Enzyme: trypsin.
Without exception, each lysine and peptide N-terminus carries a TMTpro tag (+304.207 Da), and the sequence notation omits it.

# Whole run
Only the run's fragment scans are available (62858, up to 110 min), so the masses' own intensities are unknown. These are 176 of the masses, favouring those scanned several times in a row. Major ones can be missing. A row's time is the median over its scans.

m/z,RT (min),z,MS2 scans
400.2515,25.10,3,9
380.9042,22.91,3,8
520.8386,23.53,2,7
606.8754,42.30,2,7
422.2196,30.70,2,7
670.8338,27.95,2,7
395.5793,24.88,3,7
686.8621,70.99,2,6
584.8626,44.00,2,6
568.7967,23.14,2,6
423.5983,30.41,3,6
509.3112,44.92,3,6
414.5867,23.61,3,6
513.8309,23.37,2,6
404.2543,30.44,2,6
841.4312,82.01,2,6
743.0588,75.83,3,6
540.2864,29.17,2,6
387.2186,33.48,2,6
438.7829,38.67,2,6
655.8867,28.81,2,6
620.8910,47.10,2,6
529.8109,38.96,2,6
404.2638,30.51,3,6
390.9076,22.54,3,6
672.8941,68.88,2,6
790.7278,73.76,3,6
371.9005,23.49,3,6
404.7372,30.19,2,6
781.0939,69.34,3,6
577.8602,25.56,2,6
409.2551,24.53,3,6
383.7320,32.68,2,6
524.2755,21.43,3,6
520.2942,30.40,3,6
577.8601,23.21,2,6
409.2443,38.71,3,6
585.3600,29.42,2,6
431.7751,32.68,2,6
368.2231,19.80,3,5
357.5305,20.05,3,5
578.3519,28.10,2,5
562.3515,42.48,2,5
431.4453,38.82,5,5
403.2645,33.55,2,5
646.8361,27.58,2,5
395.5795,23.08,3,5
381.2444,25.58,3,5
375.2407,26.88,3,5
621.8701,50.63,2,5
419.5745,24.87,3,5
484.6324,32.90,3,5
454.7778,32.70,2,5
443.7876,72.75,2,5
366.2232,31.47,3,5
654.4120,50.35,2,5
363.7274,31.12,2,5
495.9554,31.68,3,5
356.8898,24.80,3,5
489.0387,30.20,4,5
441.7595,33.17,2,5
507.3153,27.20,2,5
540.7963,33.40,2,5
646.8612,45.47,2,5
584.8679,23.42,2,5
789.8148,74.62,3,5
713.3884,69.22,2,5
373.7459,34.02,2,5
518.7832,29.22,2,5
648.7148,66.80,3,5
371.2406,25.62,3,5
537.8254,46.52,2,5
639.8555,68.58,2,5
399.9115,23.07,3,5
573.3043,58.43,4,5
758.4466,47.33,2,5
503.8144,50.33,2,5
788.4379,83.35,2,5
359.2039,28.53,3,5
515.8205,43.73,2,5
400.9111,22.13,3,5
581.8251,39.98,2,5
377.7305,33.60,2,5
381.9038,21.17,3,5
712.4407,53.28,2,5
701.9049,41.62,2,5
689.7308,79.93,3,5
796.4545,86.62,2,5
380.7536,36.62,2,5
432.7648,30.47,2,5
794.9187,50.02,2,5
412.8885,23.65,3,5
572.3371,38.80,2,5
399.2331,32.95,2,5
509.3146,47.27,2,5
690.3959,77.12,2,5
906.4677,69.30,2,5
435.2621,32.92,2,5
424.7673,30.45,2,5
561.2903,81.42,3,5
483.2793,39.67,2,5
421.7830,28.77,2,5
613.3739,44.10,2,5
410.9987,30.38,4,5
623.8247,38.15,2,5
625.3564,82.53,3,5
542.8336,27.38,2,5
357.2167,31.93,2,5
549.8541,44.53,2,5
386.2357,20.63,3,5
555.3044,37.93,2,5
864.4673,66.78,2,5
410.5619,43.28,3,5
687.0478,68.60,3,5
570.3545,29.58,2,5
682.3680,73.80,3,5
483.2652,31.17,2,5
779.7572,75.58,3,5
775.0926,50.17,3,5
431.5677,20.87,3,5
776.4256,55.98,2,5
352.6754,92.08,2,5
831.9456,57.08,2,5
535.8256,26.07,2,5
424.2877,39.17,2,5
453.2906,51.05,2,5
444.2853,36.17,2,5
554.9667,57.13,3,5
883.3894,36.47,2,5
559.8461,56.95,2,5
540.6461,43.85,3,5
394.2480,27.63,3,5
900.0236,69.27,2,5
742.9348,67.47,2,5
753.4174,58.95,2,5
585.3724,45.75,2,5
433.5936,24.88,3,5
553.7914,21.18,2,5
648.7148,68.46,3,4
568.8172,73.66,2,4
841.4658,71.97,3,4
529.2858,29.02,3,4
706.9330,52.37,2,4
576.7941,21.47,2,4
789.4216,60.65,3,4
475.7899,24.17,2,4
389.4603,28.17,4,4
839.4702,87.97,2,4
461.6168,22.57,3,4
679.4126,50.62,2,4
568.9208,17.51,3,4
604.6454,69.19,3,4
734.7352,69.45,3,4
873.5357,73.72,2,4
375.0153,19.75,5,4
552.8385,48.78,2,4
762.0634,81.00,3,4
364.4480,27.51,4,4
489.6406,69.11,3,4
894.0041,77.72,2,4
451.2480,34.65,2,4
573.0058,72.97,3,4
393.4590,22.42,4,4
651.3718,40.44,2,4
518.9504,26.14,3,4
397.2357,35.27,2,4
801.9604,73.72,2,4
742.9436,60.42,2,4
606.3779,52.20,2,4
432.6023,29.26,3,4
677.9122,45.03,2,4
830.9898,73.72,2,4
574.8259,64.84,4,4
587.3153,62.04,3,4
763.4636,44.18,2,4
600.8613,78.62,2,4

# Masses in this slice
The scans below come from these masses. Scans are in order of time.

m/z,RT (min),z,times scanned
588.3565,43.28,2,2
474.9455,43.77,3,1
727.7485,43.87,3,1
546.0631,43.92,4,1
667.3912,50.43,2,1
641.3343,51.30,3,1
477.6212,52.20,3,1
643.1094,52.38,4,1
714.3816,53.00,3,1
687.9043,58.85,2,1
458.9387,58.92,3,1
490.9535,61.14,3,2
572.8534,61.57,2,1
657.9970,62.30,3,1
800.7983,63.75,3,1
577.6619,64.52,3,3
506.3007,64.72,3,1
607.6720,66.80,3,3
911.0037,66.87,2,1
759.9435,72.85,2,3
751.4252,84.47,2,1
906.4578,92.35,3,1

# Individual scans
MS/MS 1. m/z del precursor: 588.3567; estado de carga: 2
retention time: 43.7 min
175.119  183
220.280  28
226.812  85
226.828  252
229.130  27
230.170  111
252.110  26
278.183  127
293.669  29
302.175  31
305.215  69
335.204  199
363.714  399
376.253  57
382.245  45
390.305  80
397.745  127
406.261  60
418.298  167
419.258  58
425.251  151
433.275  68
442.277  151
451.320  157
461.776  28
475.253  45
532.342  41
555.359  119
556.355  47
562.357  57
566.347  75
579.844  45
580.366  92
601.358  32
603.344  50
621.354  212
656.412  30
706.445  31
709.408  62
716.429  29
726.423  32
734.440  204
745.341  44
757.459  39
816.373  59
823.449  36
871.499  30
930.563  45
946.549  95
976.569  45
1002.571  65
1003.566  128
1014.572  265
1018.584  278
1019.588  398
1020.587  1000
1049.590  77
What each peak is:
y(1) +R 175.119
y(4) +PVA 442.277
y(5) +I 555.359
y(5)^2+ 278.183
y(6) +T 656.412
y(7) +T 757.459
b(1) +N 419.258
b(3) +TT 621.354
b(4) +I 734.440
b(6) +PV 930.563
y(2)-17 229.130
y(4)-17 425.251
b(3)-18 603.344
b(4)-18 716.429
a(4) 706.445
precursor-17^2+ 579.844
intact tag 305.215
Ranking:
- NTTIPVAR (very high, 99%)

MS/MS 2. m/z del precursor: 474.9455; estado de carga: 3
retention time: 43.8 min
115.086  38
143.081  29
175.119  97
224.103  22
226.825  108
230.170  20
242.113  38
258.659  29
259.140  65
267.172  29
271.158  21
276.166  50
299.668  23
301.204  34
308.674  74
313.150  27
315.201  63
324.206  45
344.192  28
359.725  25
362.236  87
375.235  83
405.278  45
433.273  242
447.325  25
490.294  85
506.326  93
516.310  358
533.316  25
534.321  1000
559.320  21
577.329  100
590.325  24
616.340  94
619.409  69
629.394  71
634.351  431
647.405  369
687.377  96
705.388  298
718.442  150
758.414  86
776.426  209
What each peak is:
y(1) +R 175.119
y(2) +T 276.166
y(3) +V 375.235
y(5) +TT 577.329
y(6) +G 634.351
y(7) +A 705.388
y(8) +A 776.426
b(1) +G 362.236
b(2) +A 433.273
b(3) +T 534.321
b(4) +I 647.405
b(5) +A 718.442
y(2)-17 259.140
y(5)-18 559.320
y(6)-18 616.340
y(6)-18^2+ 308.674
y(7)-18 687.377
y(7)-18^2+ 344.192
y(8)-18 758.414
b(3)-18 516.310
b(4)-18 629.394
a(2) 405.278
a(3) 506.326
a(4) 619.409
AA-28 internal 115.086
AA internal 143.081
Ranking:
- GATIAAGTTVTR (very high, 99%)

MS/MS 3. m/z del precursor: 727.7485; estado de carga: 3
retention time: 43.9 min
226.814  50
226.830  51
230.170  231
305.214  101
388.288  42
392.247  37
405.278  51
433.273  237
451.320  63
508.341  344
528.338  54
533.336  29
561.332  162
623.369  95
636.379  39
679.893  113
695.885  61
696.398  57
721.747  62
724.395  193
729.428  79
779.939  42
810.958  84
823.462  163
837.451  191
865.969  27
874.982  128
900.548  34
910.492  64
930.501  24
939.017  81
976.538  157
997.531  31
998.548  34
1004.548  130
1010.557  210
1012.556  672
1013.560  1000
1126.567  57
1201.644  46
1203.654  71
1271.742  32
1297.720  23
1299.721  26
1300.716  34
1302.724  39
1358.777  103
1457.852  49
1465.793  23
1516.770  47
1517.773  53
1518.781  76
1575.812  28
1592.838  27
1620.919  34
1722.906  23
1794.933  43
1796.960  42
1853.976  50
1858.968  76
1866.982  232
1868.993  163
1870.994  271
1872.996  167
What each peak is:
y(1) +K 451.320
y(2) +G 508.341
y(3) +D 623.369
y(4)^2+ +K 528.338
y(6) +SE 1271.742
y(6)^2+ 636.379
y(7) +S 1358.777
y(7)^2+ 679.893
y(8) +V 1457.852
y(8)^2+ 729.428
y(9) +Y 1620.919
y(9)^2+ 810.958
y(10)^2+ +Q 874.982
b(1) +Q 433.273
b(2) +Q 561.332
b(3) +Y 724.395
b(4) +V 823.462
b(5) +S 910.492
b(6) +S 997.531
b(7) +E 1126.567
b(8)^2+ +K 779.939
b(9)^2+ +D 837.451
b(10)^2+ +G 865.969
a(1) 405.278
a(2) 533.336
a(3) 696.398
precursor-18^3+ 721.747
intact tag 305.214
Ranking:
- QQYVSSEKDGK (very high, 99%)

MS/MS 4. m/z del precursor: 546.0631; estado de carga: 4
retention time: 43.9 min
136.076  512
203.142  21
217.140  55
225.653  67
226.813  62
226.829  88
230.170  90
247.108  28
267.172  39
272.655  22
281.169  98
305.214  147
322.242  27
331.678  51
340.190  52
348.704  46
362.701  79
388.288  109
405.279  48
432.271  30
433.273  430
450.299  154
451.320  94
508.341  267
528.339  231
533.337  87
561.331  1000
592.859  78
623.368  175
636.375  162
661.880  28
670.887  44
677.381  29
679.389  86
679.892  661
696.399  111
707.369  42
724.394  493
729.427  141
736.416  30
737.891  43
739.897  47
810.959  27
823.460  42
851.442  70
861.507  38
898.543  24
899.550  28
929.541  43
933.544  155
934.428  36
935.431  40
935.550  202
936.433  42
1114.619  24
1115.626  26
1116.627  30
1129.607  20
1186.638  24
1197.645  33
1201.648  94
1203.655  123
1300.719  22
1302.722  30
Same neutral mass as scan 3, at another charge and at about the same time. Shared peaks include scan 3's y(1), y(2), y(3), y(4)^2+, y(6)^2+, y(7)^2+, y(8)^2+ and y(9)^2+.
What each peak is:
y(1) +K 451.320
y(2) +G 508.341
y(3) +D 623.368
y(4)^2+ +K 528.339
y(5)^2+ +E 592.859
y(6)^2+ +S 636.375
y(7)^2+ +S 679.892
y(8)^2+ +V 729.427
y(9)^2+ +Y 810.959
b(1) +Q 433.273
b(2) +Q 561.331
b(3) +Y 724.394
b(4) +V 823.460
y(7)-18^2+ 670.887
b(3)-17 707.369
a(1) 405.279
a(2) 533.337
a(3) 696.399
EKD internal 677.381
SSEK internal 736.416
imm(Y) 136.076
intact tag 305.214
Ranking:
- QQYVSSEKDGK (very high, 99%)

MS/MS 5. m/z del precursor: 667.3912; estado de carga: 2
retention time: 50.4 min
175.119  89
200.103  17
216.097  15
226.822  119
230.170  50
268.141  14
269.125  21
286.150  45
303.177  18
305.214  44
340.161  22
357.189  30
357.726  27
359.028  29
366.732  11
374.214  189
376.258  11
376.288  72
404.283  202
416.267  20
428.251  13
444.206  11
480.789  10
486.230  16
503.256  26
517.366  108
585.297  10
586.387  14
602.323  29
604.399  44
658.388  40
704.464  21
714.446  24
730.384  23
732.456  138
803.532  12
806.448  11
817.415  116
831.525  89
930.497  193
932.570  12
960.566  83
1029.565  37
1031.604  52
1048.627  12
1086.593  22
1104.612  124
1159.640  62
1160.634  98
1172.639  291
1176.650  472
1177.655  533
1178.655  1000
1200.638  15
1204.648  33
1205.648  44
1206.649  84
What each peak is:
y(1) +R 175.119
y(2) +Q 303.177
y(3) +A 374.214
y(4) +E 503.256
y(5) +V 602.323
y(6) +Q 730.384
y(7) +S 817.415
y(8) +I 930.497
b(1) +V 404.283
b(2) +I 517.366
b(3) +S 604.399
b(4) +Q 732.456
b(5) +V 831.525
b(6) +E 960.566
b(7) +A 1031.604
y(2)-17 286.150
y(3)-17 357.189
y(4)-17 486.230
y(5)-17 585.297
b(3)-18 586.387
b(4)-18 714.446
a(1) 376.288
a(4) 704.464
a(5) 803.532
a(6) 932.570
precursor-18^2+ 658.388
ISQV internal 428.251
SQVE internal 444.206
intact tag 305.214
Ranking:
- VISQVEAQR (very high, 99%)

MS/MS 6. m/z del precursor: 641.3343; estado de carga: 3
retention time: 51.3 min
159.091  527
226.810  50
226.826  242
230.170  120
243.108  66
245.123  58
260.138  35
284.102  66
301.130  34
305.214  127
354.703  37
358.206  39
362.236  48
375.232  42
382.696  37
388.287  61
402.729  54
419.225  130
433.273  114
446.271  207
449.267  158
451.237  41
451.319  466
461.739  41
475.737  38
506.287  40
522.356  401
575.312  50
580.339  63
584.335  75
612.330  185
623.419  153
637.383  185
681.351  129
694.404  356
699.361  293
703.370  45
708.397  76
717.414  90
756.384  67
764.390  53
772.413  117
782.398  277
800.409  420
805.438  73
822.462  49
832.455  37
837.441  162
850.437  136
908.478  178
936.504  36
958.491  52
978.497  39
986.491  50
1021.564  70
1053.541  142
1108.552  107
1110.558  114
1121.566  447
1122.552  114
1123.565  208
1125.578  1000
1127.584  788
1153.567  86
What each peak is:
y(1) +K 451.319
y(2) +A 522.356
y(3) +D 637.383
y(4) +G 694.404
y(5) +Q 822.462
y(6) +N 936.504
b(1) +G 362.236
b(2) +S 449.267
b(3) +Y 612.330
b(4) +S 699.361
b(5) +T 800.409
b(6) +W 986.491
y(5)-17 805.438
y(5)-18^2+ 402.729
b(4)-18 681.351
b(5)-18 782.398
a(3) 584.335
a(5) 772.413
a(6) 958.491
imm(W) 159.091
intact tag 305.214
Ranking:
- GSYSTWNQGDAK (very high, 99%)
Another precursor seems to contribute: QFQEALSR/2 at m/z 641.86, with y(3) 375.232, y(4) 446.271, y(5) 575.312, b(2) 580.339, y(6) 703.370, b(3) 708.397, b(4) 837.441, y(7) 850.437, b(5) 908.478, b(6) 1021.564

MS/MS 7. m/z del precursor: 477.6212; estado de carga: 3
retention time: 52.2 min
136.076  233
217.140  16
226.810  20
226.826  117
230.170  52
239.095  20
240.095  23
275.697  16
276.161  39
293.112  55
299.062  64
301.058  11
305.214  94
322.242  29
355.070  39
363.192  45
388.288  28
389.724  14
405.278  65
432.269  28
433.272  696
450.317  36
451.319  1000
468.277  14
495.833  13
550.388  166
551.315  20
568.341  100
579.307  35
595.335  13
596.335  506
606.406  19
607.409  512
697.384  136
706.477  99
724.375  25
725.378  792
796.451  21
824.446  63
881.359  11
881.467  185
What each peak is:
y(1) +K 451.319
y(2) +V 550.388
y(2)^2+ 275.697
y(3) +G 607.409
y(4) +V 706.477
b(1) +Q 433.272
b(2) +Y 596.335
b(3) +E 725.378
b(4) +V 824.446
b(5) +G 881.467
b(2)-17 579.307
a(1) 405.278
a(2) 568.341
a(3) 697.384
a(4) 796.451
YE internal 293.112
imm(Y) 136.076
intact tag 305.214
Ranking:
- QYEVGVK (very high, 99%)

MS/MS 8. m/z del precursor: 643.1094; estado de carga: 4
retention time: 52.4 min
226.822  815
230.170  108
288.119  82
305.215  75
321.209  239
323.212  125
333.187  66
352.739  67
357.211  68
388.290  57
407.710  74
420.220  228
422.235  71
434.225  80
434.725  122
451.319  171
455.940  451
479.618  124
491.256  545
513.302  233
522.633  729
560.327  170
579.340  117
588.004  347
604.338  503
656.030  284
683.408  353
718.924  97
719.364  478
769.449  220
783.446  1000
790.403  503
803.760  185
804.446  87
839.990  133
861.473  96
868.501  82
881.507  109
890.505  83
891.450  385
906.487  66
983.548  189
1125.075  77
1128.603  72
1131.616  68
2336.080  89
What each peak is:
y(3) +ASR 333.187
y(4) +S 420.220
y(5) +A 491.256
y(6) +L 604.338
y(7) +D 719.364
y(8) +A 790.403
y(9) +T 891.450
b(7)^2+ 683.408
b(7)^3+ 455.940
b(8)^2+ +A 718.924
b(8)^3+ 479.618
b(9)^2+ +E 783.446
b(9)^3+ 522.633
b(10)^2+ +I 839.990
b(10)^3+ 560.327
b(11)^2+ +T 890.505
b(13)^2+ +AD 983.548
b(13)^3+ 656.030
b(11)-18^2+ 881.507
ATD internal 288.119
intact tag 305.215
Ranking:
- RKQGATDAEITADLASASR (very high, 99%)

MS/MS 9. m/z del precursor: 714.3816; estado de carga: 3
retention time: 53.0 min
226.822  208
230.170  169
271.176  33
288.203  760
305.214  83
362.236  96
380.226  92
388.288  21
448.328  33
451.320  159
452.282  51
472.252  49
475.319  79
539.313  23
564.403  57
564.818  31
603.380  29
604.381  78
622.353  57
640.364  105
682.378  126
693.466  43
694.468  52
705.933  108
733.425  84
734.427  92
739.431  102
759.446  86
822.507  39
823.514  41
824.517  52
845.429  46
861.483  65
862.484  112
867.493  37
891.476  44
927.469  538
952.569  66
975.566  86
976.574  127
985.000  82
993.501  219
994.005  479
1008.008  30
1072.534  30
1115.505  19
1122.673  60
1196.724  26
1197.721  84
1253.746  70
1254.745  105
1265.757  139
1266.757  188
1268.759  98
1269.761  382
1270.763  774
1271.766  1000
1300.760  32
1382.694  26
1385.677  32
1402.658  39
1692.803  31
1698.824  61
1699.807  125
What each peak is:
y(2) +IR 288.203
y(6) 759.446
y(6)^2+ 380.226
y(17)^2+ 845.429
b(1) +F 452.282
b(2) +S 539.313
b(3) +T 640.364
b(4) +V 739.431
b(5) +Q 867.493
b(12) 1382.694
b(16)^2+ 927.469
y(2)-17 271.176
y(10)-17 1072.534
y(14)-17 1385.677
b(3)-18 622.353
DTVR internal 472.252
intact tag 305.214
Ranking:
- FSTVQGGAGSADTVRDIR (high, 90%)

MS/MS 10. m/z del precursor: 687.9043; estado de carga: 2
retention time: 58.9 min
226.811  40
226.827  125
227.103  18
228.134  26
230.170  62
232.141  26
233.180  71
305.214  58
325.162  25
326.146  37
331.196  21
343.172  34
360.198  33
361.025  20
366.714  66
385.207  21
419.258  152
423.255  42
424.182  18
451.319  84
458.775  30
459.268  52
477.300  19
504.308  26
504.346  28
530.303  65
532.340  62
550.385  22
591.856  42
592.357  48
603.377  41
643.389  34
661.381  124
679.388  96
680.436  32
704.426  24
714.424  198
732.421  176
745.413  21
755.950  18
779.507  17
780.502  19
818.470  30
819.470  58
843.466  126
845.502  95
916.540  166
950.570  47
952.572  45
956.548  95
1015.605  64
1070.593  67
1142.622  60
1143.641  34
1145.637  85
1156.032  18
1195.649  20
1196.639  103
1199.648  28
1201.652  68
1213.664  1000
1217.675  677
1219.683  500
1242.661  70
What each peak is:
y(2) +GR 232.141
y(3) +Q 360.198
y(4) +V 459.268
y(5) +A 530.303
y(6) +L 643.389
y(7) +A 714.424
y(8) +E 843.466
y(9) +I 956.548
b(1) +N 419.258
b(2) +I 532.340
b(3) +E 661.381
b(4) +A 732.421
b(5) +L 845.502
b(6) +A 916.540
b(7) +V 1015.605
y(3)-17 343.172
a(2) 504.346
a(4) 704.426
precursor-17^2+ 679.388
EALA internal 385.207
intact tag 305.214
Ranking:
- NIEALAVQGR (very high, 99%)

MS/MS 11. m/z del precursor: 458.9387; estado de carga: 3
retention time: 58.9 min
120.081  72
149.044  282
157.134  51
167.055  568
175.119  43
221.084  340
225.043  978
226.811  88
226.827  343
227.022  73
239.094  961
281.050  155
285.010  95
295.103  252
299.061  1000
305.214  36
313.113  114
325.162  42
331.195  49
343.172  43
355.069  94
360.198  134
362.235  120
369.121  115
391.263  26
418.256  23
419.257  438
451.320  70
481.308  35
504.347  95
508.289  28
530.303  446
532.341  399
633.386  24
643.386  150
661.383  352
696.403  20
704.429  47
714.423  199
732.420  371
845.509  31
The same neutral mass as scan 10, in a different charge state and at about the same time. Shared peaks include scan 10's b(2), b(3), b(4), b(5), y(3), y(5), y(6) and y(7).
What each peak is:
y(1) +R 175.119
y(3) +QG 360.198
y(5) +AV 530.303
y(6) +L 643.386
y(7) +A 714.423
b(1) +N 419.257
b(2) +I 532.341
b(3) +E 661.383
b(4) +A 732.420
b(5) +L 845.509
y(3)-17 343.172
a(1) 391.263
a(2) 504.347
a(3) 633.386
a(4) 704.429
intact tag 305.214
Ranking:
- NIEALAVQGR (very high, 99%)

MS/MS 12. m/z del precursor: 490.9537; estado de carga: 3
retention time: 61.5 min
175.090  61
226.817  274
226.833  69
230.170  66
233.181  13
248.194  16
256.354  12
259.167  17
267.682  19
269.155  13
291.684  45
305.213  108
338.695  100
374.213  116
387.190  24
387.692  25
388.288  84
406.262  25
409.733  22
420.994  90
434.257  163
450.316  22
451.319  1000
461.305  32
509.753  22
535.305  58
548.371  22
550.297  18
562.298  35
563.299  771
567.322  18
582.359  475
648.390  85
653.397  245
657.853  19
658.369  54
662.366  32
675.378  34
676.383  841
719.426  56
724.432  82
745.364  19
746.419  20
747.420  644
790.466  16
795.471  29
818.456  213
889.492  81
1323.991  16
What each peak is:
y(1) +K 451.319
y(2) +M 582.359
y(2)^2+ 291.684
y(3) +A 653.397
y(4) +A 724.432
y(5) +A 795.471
b(1) +E 434.257
b(2) +E 563.299
b(3) +L 676.383
b(4) +A 747.420
b(5) +A 818.456
b(6) +A 889.492
b(3)-18 658.369
a(1) 406.262
a(2) 535.305
a(3) 648.390
a(4) 719.426
a(5) 790.466
intact tag 305.213
Ranking:
- EELAAAMK (moderate, 65%)
- EEIAAAMK (very low, 35%)
Mass alone cannot separate the I and L versions.

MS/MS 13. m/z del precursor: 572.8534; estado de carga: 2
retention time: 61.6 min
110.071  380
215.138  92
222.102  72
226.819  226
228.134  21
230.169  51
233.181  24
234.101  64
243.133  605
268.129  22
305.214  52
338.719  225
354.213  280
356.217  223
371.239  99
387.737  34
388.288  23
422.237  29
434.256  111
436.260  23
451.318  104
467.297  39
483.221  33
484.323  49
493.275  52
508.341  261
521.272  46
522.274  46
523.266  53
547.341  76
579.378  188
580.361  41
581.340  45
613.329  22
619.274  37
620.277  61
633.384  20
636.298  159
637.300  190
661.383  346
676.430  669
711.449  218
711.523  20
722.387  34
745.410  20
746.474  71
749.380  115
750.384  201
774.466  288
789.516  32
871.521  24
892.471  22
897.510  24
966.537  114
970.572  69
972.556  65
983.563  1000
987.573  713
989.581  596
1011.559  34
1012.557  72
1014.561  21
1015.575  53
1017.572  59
What each peak is:
y(3) +PVR 371.239
y(4) +L 484.323
y(6) +LN 711.449
b(1) +E 434.256
b(2) +L 547.341
b(3) +N 661.383
b(4) +L 774.466
b(5) +P 871.521
y(3)-17 354.213
y(4)-17 467.297
y(5)-17 581.340
a(3) 633.384
a(4) 746.474
intact tag 305.214
Ranking:
- ELNLPVR (very high, 99%)

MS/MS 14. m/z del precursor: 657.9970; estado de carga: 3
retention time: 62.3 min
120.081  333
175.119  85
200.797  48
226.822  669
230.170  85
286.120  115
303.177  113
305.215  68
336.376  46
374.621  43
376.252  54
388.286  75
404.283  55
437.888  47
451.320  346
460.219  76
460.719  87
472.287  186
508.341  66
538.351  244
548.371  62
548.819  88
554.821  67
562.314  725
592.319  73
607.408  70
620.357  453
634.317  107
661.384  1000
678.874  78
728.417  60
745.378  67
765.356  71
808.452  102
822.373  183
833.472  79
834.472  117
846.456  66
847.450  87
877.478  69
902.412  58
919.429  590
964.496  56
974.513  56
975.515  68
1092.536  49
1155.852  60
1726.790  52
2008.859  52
What each peak is:
y(1) +R 175.119
y(2) +Q 303.177
y(5) +TTE 634.317
y(6) +M 765.356
y(7) +G 822.373
y(8) +P 919.429
y(8)^2+ 460.219
b(1) +A 376.252
b(3) +AD 562.314
b(4) +V 661.384
b(5) +F 808.452
y(8)-17 902.412
b(6)-18 877.478
PGM internal 286.120
imm(F) 120.081
intact tag 305.215
y(8)^2+ M+1 460.719
Ranking:
- AADVFSSAPGMTTEQR (very high, 99%)

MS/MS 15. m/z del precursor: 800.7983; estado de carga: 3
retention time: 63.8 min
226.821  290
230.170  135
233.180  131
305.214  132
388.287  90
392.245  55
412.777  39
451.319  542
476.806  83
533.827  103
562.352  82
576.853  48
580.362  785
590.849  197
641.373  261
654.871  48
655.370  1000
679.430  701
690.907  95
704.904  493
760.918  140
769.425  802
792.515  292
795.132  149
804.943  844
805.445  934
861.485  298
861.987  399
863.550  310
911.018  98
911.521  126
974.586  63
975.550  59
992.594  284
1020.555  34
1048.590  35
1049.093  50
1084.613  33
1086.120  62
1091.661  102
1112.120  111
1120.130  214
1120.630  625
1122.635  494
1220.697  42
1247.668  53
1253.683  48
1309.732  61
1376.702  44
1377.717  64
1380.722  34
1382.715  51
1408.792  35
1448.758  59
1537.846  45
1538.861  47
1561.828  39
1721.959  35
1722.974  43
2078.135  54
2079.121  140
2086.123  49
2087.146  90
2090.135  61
What each peak is:
y(1) +K 451.319
y(2) +E 580.362
y(3) +V 679.430
y(4) +L 792.515
y(5) +A 863.550
y(6) +E 992.594
y(7) +V 1091.661
y(8) +E 1220.697
b(1) +S 392.245
b(2)^2+ +K 412.777
b(4)^2+ +GA 476.806
b(5)^2+ +N 533.827
b(6)^2+ +N 590.849
b(7) +E 1309.732
b(7)^2+ 655.370
b(8) +V 1408.792
b(8)^2+ 704.904
b(9) +E 1537.846
b(9)^2+ 769.425
b(10)^2+ +A 804.943
b(11) +L 1721.959
b(11)^2+ 861.485
b(12)^2+ +V 911.018
b(13)^2+ +E 975.550
y(2)-18 562.352
y(6)-18 974.586
b(9)-17^2+ 760.918
precursor-17^3+ 795.132
intact tag 305.214
b(10)^2+ M+1 805.445
b(11)^2+ M+1 861.987
b(12)^2+ M+1 911.521
b(9) M+1 1538.861
b(11) M+1 1722.974
Ranking:
- SKGANNEVEALVEK (very high, 99%)

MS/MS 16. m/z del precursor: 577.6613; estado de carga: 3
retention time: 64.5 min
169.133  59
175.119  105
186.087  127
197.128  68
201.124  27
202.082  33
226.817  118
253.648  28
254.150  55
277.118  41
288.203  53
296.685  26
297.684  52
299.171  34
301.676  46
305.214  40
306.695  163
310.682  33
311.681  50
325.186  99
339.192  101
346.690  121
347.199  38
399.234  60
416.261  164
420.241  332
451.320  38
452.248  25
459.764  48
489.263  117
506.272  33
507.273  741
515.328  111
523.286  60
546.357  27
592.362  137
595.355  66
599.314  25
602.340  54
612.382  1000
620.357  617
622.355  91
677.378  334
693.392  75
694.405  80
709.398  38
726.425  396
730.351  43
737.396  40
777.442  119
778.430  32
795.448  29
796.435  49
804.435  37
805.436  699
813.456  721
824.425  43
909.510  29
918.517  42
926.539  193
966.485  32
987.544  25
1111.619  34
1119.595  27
What each peak is:
y(1) +R 175.119
y(2) +I 288.203
y(3) +Q 416.261
y(4) +V 515.328
y(5) +P 612.382
y(5)^2+ 306.695
y(6) +N 726.425
y(7) +S 813.456
y(8) +L 926.539
y(10) +GQ 1111.619
b(1) +N[Deamidated] 420.241
b(2) +S 507.273
b(3) +I 620.357
b(4) +G 677.378
b(5) +Q 805.436
b(6) +L 918.517
b(8) +SN 1119.595
y(3)-17 399.234
y(5)-17 595.355
y(6)-17 709.398
y(7)-18 795.448
y(7)-17 796.435
y(8)-17 909.510
b(2)-18 489.263
b(3)-18 602.340
b(7)-18 987.544
a(3) 592.362
a(5) 777.442
PV-28 internal 169.133
GQ internal 186.087
PV internal 197.128
SI internal 201.124
SN internal 202.082
IGQ internal 299.171
PVQ internal 325.186
intact tag 305.214
Ranking:
- N[Deamidated]SIGQLSNPVQIR (very high, 99%)

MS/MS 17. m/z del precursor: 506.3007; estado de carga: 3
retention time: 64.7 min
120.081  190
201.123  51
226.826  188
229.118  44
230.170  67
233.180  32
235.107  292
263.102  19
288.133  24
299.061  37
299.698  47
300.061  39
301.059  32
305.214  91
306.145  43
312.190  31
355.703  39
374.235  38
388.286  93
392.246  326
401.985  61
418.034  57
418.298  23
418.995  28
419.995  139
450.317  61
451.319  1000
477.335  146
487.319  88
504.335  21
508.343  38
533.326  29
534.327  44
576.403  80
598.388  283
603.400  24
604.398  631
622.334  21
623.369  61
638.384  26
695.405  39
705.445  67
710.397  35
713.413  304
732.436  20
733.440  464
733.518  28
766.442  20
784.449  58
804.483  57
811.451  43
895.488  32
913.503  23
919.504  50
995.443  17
What each peak is:
y(1) +K 451.319
y(2) +F 598.388
y(2)^2+ 299.698
y(3) +N[Deamidated] 713.413
y(4) +A 784.449
b(1) +S 392.246
b(3) +IV 604.398
b(4) +E 733.440
b(5) +A 804.483
b(6) +N[Deamidated] 919.504
y(3)-18 695.405
y(4)-18 766.442
y(5)-18 895.488
b(2)-18 487.319
a(2) 477.335
a(3) 576.403
a(4) 705.445
VE-28 internal 201.123
VE internal 229.118
N[Deamidated]F-28 internal 235.107
N[Deamidated]F internal 263.102
imm(F) 120.081
intact tag 305.214
Ranking:
- SIVEAN[Deamidated]FK (very high, 99%)

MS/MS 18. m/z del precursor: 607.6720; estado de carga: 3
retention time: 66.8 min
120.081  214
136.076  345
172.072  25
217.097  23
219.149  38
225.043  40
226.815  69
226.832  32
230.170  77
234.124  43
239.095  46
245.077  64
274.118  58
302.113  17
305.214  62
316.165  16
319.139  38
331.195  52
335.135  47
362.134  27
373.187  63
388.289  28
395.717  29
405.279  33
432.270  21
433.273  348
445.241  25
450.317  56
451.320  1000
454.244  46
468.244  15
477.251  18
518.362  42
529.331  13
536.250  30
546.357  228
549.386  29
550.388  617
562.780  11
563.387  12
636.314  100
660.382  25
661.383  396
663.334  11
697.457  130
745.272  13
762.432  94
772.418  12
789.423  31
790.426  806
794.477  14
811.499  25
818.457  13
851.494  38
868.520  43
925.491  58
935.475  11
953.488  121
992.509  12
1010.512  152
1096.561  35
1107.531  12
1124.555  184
What each peak is:
y(1) +K 451.320
y(2) +V 550.388
y(3) +F 697.457
y(4) +N 811.499
y(5) +G 868.520
b(1) +Q 433.273
b(2) +I 546.357
b(3) +D 661.383
b(4) +E 790.426
b(5) +Y 953.488
b(6) +G 1010.512
b(7) +N 1124.555
y(4)-17 794.477
y(5)-17 851.494
b(2)-17 529.331
b(4)-18 772.418
b(5)-18 935.475
b(6)-18 992.509
b(7)-17 1107.531
a(1) 405.279
a(2) 518.362
a(4) 762.432
a(5) 925.491
a(7) 1096.561
GN internal 172.072
DE internal 245.077
GNF internal 319.139
YGN internal 335.135
imm(F) 120.081
imm(Y) 136.076
intact tag 305.214
Ranking:
- QIDEYGNFVK (very high, 99%)

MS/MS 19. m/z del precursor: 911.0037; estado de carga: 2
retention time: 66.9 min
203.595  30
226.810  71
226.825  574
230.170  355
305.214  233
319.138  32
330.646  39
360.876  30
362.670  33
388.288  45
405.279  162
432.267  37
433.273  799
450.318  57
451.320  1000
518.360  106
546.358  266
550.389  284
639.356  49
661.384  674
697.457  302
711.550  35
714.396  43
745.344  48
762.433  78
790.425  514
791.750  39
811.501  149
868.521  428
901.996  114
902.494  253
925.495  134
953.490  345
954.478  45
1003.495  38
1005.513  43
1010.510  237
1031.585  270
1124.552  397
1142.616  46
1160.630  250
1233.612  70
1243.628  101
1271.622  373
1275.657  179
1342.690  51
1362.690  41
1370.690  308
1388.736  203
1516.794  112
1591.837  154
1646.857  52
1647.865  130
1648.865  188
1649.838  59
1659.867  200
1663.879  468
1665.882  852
The same neutral mass as scan 18, at another charge and at about the same time. Shared peaks include scan 18's b(5), b(6), b(7), y(1), y(2), y(3), y(4) and y(5).
What each peak is:
y(1) +K 451.320
y(2) +V 550.389
y(3) +F 697.457
y(4) +N 811.501
y(5) +G 868.521
y(6) +Y 1031.585
y(7) +E 1160.630
y(8) +D 1275.657
y(9) +I 1388.736
b(1) +Q 433.273
b(2) +I 546.358
b(3) +D 661.384
b(4) +E 790.425
b(5) +Y 953.490
b(6) +G 1010.510
b(7) +N 1124.552
b(8) +F 1271.622
b(9) +V 1370.690
y(7)-18 1142.616
a(1) 405.279
a(2) 518.360
a(4) 762.433
a(5) 925.495
a(8) 1243.628
a(9) 1342.690
precursor-18^2+ 901.996
precursor-17^2+ 902.494
GNF internal 319.138
intact tag 305.214
Ranking:
- QIDEYGNFVK (very high, 99%)

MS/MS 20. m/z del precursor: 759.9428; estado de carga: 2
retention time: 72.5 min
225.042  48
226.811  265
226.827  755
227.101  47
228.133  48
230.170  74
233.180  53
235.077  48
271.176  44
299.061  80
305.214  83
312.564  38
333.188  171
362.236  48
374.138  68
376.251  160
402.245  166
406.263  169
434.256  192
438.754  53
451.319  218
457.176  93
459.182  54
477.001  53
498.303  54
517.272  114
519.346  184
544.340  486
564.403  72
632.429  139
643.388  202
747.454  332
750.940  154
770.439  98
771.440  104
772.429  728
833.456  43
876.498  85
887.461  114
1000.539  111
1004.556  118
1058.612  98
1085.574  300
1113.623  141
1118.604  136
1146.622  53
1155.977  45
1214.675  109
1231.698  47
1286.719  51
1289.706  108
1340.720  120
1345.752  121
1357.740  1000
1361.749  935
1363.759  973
What each peak is:
y(5) 643.388
y(6) +E 772.429
y(7) +D 887.461
y(8) +L 1000.539
y(9) +L 1113.623
b(1) +T 406.263
b(2) +L 519.346
b(3) +L 632.429
b(4) +D 747.454
b(5) +E 876.498
b(6) +Q 1004.556
b(7) +N 1118.604
y(2)-17 271.176
y(4)-17 498.303
precursor-18^2+ 750.940
intact tag 305.214
Ranking:
- TLLDEQNILR (very high, 99%)

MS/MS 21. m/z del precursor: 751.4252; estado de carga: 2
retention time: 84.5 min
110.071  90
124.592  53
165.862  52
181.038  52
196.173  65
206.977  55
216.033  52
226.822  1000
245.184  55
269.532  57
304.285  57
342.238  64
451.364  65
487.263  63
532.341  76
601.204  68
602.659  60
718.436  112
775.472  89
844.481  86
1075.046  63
What each peak is: none
Ranking: not identified

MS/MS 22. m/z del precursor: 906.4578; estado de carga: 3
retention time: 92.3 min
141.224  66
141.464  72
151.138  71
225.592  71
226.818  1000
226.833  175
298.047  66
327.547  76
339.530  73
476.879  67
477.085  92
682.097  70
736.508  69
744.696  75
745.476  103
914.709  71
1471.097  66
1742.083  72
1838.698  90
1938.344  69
What each peak is: none
Ranking: unknown

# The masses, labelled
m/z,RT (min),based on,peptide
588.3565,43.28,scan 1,NTTIPVAR
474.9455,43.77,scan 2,GATIAAGTTVTR
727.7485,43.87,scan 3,QQYVSSEKDGK
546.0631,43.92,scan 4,QQYVSSEKDGK
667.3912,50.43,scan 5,VISQVEAQR
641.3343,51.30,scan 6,GSYSTWNQGDAK
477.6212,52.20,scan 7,QYEVGVK
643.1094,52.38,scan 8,RKQGATDAEITADLASASR
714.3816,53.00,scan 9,FSTVQGGAGSADTVRDIR
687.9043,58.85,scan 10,NIEALAVQGR
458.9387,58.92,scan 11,NIEALAVQGR
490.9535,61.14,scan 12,EELAAAMK (I or L uncertain)
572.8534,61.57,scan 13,ELNLPVR
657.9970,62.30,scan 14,AADVFSSAPGMTTEQR
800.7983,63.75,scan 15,SKGANNEVEALVEK
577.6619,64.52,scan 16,N[Deamidated]SIGQLSNPVQIR
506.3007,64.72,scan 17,SIVEAN[Deamidated]FK
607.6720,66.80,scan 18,QIDEYGNFVK
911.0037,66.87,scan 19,QIDEYGNFVK
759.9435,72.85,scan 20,TLLDEQNILR
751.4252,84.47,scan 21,not assigned
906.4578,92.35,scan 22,not assigned